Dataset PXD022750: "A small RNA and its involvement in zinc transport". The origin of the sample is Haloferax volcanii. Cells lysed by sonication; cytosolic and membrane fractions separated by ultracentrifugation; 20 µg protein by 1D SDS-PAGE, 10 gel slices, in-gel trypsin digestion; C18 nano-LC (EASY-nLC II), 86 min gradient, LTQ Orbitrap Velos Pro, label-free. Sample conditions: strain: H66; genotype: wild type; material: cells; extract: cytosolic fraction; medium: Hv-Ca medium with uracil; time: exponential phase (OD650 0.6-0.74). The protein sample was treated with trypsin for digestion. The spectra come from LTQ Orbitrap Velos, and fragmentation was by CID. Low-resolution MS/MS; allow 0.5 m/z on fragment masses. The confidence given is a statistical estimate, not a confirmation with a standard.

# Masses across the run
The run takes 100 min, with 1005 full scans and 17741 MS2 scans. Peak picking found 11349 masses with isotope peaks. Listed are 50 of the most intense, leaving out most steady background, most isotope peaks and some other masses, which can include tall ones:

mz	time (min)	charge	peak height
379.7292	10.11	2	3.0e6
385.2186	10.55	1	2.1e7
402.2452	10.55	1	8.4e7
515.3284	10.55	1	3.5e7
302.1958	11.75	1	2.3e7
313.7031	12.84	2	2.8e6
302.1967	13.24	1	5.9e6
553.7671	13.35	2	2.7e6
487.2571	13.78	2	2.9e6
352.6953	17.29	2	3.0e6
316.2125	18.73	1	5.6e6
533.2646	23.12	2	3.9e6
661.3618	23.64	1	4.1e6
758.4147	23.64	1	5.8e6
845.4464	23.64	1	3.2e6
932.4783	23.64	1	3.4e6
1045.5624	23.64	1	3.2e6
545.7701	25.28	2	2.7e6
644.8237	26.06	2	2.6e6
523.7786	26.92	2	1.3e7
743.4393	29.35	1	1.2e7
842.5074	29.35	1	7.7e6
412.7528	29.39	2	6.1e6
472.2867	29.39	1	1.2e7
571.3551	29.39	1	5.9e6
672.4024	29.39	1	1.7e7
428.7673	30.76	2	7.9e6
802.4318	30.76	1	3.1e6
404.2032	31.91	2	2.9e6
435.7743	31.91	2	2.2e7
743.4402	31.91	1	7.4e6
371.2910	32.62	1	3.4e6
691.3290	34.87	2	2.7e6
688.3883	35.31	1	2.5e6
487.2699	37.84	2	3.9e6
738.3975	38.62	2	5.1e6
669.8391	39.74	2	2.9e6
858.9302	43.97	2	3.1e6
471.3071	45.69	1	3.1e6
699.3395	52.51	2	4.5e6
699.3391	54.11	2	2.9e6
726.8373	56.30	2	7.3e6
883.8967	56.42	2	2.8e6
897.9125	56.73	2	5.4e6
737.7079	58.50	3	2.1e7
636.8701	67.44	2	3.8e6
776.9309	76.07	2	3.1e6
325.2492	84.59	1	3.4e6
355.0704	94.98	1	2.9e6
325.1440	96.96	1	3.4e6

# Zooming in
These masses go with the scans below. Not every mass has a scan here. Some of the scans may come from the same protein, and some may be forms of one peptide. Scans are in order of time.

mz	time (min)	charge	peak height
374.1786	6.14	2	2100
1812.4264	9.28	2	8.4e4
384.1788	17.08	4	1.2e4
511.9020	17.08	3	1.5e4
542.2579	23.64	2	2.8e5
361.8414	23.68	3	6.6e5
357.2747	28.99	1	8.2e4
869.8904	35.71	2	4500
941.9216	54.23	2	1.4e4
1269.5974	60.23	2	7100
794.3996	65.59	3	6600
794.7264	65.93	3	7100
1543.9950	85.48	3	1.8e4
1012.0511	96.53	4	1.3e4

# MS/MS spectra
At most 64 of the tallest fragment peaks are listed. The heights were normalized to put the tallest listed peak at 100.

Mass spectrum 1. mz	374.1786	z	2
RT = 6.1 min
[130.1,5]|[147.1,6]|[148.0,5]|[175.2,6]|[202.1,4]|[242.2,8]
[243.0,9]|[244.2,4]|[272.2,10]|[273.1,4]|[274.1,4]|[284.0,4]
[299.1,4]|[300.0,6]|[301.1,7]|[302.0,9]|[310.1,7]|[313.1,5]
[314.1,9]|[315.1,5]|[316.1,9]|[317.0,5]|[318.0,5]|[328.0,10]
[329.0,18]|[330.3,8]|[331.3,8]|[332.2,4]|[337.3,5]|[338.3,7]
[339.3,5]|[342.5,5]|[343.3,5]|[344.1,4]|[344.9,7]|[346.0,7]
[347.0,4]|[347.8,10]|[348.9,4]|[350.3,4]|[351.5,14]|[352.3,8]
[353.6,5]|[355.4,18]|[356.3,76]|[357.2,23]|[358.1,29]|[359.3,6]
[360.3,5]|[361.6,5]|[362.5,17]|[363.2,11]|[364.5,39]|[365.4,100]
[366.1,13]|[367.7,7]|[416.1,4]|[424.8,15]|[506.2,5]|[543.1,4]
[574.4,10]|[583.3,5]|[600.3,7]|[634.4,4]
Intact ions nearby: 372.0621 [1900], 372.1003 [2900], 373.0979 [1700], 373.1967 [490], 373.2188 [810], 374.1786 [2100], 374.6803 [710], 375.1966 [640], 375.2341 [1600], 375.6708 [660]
Best candidate: none found

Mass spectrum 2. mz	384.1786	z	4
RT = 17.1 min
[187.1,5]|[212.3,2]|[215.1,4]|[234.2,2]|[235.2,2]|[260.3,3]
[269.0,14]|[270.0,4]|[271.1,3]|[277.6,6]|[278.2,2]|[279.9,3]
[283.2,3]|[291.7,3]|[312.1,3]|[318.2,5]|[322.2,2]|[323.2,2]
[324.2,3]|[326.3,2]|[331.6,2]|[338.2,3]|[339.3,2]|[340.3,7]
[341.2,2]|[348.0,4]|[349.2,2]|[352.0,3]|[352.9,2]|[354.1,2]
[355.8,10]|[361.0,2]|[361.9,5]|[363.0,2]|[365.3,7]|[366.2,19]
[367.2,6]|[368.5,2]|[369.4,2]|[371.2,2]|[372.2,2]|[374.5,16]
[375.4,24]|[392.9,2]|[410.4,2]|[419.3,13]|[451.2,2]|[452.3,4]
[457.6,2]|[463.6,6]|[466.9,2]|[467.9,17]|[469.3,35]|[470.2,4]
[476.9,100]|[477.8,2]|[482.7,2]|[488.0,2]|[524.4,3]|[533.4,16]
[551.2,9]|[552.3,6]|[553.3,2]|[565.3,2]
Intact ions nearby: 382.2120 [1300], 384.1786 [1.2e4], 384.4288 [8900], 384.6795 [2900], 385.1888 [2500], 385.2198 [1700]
Best candidate: AGPNELDDSDHHVK, 99%
Protein: HGPRTase-like protein 1 (HVO_1072, D4GVR1)
Peak identities: 419.3 y(7)++; 476.9 y(8)++; 533.4 y(9)++; 469.3 b(5)+; 366.2 y(3)-NH3+; 467.9 y(8)-H2O++; 367.2 y(3)-NH3+ M+1; 470.2 b(5)+ M+1

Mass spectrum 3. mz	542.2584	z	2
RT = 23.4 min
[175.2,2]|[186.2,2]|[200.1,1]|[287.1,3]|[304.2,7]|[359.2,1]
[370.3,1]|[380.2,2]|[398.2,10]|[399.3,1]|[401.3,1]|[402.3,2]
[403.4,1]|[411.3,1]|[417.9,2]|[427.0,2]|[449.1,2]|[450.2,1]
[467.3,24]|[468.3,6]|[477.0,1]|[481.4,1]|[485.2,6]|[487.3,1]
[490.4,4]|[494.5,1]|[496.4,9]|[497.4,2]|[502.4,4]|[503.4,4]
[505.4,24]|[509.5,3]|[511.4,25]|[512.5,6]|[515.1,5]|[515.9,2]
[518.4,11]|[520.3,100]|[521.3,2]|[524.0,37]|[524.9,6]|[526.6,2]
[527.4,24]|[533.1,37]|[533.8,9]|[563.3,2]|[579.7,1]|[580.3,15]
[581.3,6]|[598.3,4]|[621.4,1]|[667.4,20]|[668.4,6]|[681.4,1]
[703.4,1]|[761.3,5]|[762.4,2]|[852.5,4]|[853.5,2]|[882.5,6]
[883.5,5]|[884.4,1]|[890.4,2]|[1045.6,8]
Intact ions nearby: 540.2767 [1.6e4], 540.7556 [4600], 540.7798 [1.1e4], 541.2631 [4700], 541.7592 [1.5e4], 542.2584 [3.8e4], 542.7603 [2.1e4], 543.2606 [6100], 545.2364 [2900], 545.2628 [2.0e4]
Best candidate: ETGQSLYER via the M+1 peak, 99%
Protein: DUF502 domain-containing protein (FQA18_15840, A0A558G7L2)
Peak identities: 175.2 y(1)+; 304.2 y(2)+; 467.3 y(3)+; 580.3 y(4)+; 667.4 y(5)+; 852.5 y(7)+; 427.0 y(7)++; 287.1 y(2)-NH3+; 485.2 b(5)-H2O+; 598.3 b(6)-H2O+; 761.3 b(7)-H2O+; 398.2 b(4)-H2O+ or y(6)++; 533.1 prec-H2O++; 468.3 y(3)+ M+1; 581.3 y(4)+ M+1; 668.4 y(5)+ M+1; 853.5 y(7)+ M+1

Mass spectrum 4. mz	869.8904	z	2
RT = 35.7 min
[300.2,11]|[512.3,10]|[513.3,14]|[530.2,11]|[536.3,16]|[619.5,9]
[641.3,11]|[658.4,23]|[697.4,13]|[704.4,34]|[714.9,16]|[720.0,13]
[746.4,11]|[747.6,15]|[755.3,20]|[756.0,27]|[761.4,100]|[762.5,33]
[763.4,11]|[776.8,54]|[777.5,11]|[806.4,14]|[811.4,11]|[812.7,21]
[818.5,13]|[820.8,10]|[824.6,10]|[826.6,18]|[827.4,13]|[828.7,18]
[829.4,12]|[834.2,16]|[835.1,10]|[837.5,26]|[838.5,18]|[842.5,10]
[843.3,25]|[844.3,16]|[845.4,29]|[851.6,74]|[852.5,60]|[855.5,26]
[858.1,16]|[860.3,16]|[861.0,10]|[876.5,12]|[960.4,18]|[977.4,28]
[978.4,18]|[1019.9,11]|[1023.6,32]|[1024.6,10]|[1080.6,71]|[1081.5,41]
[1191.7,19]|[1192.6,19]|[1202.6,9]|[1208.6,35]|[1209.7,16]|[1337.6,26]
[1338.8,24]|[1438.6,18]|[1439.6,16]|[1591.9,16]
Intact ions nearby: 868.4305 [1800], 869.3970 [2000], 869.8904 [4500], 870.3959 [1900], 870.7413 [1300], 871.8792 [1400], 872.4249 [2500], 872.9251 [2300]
Best candidate: NNATEQGFDGPAM[+15.9949]EIK via the M+1 peak, 99%
Protein: Large ribosomal subunit protein uL22 (rpl22, A0A558GB36)
Peak identities: 536.3 y(4)+; 704.4 y(6)+; 761.4 y(7)+; 876.5 y(8)+; 1023.6 y(9)+; 1080.6 y(10)+; 1208.6 y(11)+; 1337.6 y(12)+; 1438.6 y(13)+; 720.0 y(13)++; 755.3 y(14)++; 300.2 b(3)+; 530.2 b(5)+; 658.4 b(6)+; 977.4 b(9)+; 1202.6 b(12)+; 1591.9 b(15)+; 512.3 b(5)-H2O+; 513.3 b(5)-NH3+; 641.3 b(6)-NH3+; 697.4 b(7)-H2O+; 845.4 b(8)-NH3+; 960.4 b(9)-NH3+; 860.3 prec-H2O++; 762.5 y(7)+ M+1; 978.4 b(9)+ M+1; 1024.6 y(9)+ M+1; 1081.5 y(10)+ M+1; 1209.7 y(11)+ M+1; 1338.8 y(12)+ M+1; 1439.6 y(13)+ M+1

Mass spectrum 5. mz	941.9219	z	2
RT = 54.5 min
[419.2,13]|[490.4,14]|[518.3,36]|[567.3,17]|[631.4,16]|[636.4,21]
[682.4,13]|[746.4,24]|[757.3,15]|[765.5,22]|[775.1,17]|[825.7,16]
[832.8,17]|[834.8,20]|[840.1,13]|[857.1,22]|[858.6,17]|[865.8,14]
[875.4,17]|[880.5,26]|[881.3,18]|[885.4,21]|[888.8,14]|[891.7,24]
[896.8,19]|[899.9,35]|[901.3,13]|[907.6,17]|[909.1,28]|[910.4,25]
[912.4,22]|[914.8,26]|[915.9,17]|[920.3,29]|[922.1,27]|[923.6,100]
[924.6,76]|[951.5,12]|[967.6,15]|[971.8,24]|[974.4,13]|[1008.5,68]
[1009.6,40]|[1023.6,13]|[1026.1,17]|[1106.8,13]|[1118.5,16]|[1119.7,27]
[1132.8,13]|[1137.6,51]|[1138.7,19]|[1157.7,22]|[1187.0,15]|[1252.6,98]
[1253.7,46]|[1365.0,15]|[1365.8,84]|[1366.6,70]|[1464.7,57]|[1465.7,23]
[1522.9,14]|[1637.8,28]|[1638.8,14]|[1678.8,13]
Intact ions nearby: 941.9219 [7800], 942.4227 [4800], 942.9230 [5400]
Best candidate: M[+15.9949]GDVVLDEGADEFQDVK, 99%
Protein: DUF502 domain-containing protein (FQA18_15840, A0A558G7L2)
Peak identities: 636.4 y(5)+; 765.5 y(6)+; 880.5 y(7)+; 951.5 y(8)+; 1008.5 y(9)+; 1137.6 y(10)+; 1252.6 y(11)+; 1365.8 y(12)+; 1464.7 y(13)+; 1678.8 y(15)+; 840.1 y(15)++; 419.2 b(4)+; 518.3 b(5)+; 631.4 b(6)+; 746.4 b(7)+; 875.4 b(8)+; 1118.5 b(11)+; 1637.8 b(15)+; 490.4 a(5)+; 881.3 y(7)+ M+1; 1009.6 y(9)+ M+1; 1138.7 y(10)+ M+1; 1253.7 y(11)+ M+1; 1366.6 y(12)+ M+1; 1465.7 y(13)+ M+1; 1638.8 b(15)+ M+1

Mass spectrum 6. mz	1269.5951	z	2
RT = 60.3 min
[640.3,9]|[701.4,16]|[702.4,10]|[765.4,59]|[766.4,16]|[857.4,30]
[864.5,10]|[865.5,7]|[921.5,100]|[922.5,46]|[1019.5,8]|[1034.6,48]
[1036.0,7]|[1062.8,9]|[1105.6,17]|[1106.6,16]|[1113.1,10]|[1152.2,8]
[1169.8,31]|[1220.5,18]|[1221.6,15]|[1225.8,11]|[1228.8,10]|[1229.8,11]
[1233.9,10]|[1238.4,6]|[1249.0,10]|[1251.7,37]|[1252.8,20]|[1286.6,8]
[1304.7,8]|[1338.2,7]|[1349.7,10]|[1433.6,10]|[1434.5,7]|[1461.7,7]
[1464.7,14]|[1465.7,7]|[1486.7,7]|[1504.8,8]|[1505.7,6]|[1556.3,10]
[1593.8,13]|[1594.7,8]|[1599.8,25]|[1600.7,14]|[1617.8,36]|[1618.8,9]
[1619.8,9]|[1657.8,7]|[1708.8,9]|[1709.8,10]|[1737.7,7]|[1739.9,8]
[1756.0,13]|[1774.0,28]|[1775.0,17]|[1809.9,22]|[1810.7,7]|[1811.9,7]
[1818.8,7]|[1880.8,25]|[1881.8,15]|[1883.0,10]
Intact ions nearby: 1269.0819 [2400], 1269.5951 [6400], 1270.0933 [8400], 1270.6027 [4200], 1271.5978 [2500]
Best candidate: SILTSGVATDEDEDALGVNM[+15.9949]SELR, 99%
Protein: DUF502 domain-containing protein (FQA18_15840, A0A558G7L2)
Peak identities: 765.4 y(6)+; 864.5 y(7)+; 921.5 y(8)+; 1034.6 y(9)+; 1105.6 y(10)+; 1349.7 y(12)+; 1464.7 y(13)+; 1593.8 y(14)+; 1708.8 y(15)+; 1809.9 y(16)+; 1880.8 y(17)+; 1062.8 y(20)++; 1113.1 y(21)++; 1169.8 y(22)++; 1433.6 b(14)+; 1504.8 b(15)+; 1617.8 b(16)+; 1774.0 b(18)+; 640.3 b(7)-H2O+; 1486.7 b(15)-H2O+; 1599.8 b(16)-H2O+; 1657.8 b(17)-NH3+; 701.4 a(8)+; 766.4 y(6)+ M+1; 922.5 y(8)+ M+1; 1434.5 b(14)+ M+1; 1465.7 y(13)+ M+1; 1505.7 b(15)+ M+1; 1594.7 y(14)+ M+1; 1600.7 b(16)-H2O+ M+1; 1618.8 b(16)+ M+1; 1709.8 y(15)+ M+1; 1775.0 b(18)+ M+1; 1810.7 y(16)+ M+1; 1881.8 y(17)+ M+1

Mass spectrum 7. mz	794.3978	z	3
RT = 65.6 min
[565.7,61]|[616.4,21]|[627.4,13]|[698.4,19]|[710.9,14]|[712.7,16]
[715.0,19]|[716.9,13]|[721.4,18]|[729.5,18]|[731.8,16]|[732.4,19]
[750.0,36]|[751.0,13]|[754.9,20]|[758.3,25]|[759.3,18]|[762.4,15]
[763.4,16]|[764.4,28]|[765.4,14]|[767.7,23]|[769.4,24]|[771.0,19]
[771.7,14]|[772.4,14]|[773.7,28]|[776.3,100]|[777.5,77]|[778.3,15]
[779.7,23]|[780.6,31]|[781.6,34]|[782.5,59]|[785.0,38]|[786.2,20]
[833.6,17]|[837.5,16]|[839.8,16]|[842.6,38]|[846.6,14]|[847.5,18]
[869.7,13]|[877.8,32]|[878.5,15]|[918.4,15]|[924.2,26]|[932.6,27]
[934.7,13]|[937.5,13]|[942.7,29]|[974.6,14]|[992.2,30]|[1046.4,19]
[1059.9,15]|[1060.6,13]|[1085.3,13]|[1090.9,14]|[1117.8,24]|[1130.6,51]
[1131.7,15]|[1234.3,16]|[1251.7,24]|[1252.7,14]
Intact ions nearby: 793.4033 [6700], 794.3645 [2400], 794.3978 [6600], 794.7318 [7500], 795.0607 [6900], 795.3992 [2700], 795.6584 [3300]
Best candidate: ADVIVEAANGPLTPDADDVLTER, 99%
Protein: Glutamate dehydrogenase (JK351_01740, A0A8T5C769)
Peak identities: 847.5 y(7)+; 918.4 y(8)+; 1130.6 y(10)+; 565.7 y(10)++; 616.4 y(11)++; 721.4 y(13)++; 750.0 y(14)++; 842.6 y(16)++; 877.8 y(17)++; 942.7 y(18)++; 992.2 y(19)++; 627.4 b(6)+; 698.4 b(7)+; 769.4 b(8)+; 1251.7 b(13)+; 932.6 b(19)++; 732.4 y(6)+ or b(15)++; 1131.7 y(10)+ M+1; 1252.7 b(13)+ M+1

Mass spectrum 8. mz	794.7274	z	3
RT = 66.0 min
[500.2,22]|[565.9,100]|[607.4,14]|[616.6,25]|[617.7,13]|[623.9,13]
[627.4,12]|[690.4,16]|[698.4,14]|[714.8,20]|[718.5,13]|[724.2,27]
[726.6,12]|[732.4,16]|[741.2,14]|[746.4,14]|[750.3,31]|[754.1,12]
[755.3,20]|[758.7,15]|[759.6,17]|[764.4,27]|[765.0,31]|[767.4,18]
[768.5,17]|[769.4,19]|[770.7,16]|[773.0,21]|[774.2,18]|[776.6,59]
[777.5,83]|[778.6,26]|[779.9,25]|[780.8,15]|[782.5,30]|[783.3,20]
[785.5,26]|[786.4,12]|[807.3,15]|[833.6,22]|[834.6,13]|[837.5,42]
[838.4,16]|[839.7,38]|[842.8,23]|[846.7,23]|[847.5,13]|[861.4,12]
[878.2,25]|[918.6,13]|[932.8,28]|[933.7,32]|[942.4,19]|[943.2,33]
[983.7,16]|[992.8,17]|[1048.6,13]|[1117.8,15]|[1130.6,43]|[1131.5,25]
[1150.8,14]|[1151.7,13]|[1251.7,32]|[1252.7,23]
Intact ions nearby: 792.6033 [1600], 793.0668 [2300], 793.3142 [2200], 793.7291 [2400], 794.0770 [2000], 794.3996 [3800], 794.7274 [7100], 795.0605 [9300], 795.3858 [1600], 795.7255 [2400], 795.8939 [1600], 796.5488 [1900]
Compared with scan 7, this peptide measures about 0.99 Da heavier. The peaks in common include that scan's b(7)+, b(8)+, y(8)+, y(10)+, y(10)++, y(11)++, y(14)++ and y(16)++.
Best candidate: ADVIVEAAN[+0.9840]GPLTPDADDVLTER, 80%
Protein: Glutamate dehydrogenase (JK351_01740, A0A8T5C769), if the peptide is right
Peak identities: 732.4 y(6)+; 918.6 y(8)+; 1130.6 y(10)+; 565.9 y(10)++; 616.6 y(11)++; 750.3 y(14)++; 807.3 y(15)++; 842.8 y(16)++; 943.2 y(18)++; 992.8 y(19)++; 627.4 b(6)+; 698.4 b(7)+; 769.4 b(8)+; 500.2 y(4)-H2O+; 1131.5 y(10)+ M+1

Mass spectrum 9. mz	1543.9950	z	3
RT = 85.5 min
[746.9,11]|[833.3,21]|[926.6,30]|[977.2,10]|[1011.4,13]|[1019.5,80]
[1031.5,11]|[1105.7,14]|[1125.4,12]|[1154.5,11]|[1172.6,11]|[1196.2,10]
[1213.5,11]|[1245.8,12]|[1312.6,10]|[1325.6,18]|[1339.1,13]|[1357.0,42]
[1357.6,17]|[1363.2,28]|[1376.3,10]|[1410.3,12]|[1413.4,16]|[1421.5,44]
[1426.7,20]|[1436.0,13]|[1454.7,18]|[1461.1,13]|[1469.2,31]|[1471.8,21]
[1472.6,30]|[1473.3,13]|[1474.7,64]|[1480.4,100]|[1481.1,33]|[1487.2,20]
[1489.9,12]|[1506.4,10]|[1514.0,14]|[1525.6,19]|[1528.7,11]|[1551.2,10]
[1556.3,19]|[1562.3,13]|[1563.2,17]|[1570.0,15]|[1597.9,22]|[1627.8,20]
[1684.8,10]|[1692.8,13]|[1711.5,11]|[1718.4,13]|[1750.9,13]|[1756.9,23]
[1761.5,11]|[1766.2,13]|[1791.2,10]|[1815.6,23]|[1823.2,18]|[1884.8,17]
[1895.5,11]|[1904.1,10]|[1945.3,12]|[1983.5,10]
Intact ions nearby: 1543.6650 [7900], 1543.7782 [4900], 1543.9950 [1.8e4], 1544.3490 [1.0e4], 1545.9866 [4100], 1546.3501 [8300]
Best candidate: unidentified

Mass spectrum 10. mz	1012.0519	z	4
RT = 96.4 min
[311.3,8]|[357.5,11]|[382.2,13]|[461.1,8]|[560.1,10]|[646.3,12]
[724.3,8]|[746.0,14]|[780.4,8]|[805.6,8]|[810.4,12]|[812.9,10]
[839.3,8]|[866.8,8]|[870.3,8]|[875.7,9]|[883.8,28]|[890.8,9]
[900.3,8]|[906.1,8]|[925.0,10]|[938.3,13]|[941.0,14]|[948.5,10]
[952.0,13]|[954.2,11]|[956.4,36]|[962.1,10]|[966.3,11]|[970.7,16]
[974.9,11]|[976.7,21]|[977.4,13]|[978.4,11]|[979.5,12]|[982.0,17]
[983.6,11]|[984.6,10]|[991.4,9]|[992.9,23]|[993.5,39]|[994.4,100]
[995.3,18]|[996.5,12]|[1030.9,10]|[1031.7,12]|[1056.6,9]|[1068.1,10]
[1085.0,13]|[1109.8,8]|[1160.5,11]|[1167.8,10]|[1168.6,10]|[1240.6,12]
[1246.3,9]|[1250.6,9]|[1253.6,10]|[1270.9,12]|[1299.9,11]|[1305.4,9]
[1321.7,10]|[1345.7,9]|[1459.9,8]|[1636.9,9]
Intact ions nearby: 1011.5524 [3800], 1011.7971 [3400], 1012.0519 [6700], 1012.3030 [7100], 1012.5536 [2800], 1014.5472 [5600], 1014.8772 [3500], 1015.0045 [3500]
Best candidate: M[+15.9949]SAKETGQSLYERAYNTLLTGVAIMIPIVITLYVLR via the M+1 peak, 15%; else MSAKETGQSLYERAYNTLLTGVAIM[+15.9949]IPIVITLYVLR via the M+1 peak, 15%; else MSAKETGQSLYERAYN[+0.9840]TLLTGVAIM[+15.9949]IPIVITLYVLR, 5%
Protein: DUF502 domain-containing protein (FQA18_15840, A0A558G7L2), if the peptide is right
Peak identities, assuming the first: 976.7 y(8)+; 1299.9 y(11)+; 993.5 y(18)++; 1270.9 y(34)+++; 1030.9 b(18)++; 646.3 b(6)-H2O+ or y(5)-NH3+

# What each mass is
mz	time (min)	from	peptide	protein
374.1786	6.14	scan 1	not assigned	-
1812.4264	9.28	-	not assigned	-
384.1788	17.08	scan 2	AGPNELDDSDHHVK	HVO_1072
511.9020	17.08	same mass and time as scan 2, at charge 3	AGPNELDDSDHHVK	HVO_1072
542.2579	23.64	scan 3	ETGQSLYER via the M+1 peak	DUF502 domain-containing protein (A0A558G7L2)
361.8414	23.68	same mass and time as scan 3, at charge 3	ETGQSLYER via the M+1 peak	DUF502 domain-containing protein (A0A558G7L2)
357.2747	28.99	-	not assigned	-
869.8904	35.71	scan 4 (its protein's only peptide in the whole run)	NNATEQGFDGPAM[+15.9949]EIK via the M+1 peak	rpl22 (rests on one peptide)
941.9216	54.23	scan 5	M[+15.9949]GDVVLDEGADEFQDVK	DUF502 domain-containing protein (A0A558G7L2)
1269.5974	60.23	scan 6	SILTSGVATDEDEDALGVNM[+15.9949]SELR	DUF502 domain-containing protein (A0A558G7L2)
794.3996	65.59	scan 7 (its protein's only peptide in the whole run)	ADVIVEAANGPLTPDADDVLTER	Glutamate dehydrogenase (A0A8T5C769) (rests on one peptide)
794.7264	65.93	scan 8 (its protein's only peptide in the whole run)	ADVIVEAAN[+0.9840]GPLTPDADDVLTER (uncertain)	Glutamate dehydrogenase (A0A8T5C769), if the peptide is right (rests on one peptide)
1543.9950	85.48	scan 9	not assigned	-
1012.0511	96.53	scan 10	M[+15.9949]SAKETGQSLYERAYNTLLTGVAIMIPIVITLYVLR via the M+1 peak (only a guess)	DUF502 domain-containing protein (A0A558G7L2), if the peptide is right

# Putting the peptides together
- Scans 3, 5 and 6: 3 peptides of DUF502 domain-containing protein (FQA18_15840, A0A558G7L2). These scans cover residues 5-13, 136-152 and 222-245 of its 267 residues. Scan 10 may belong here too.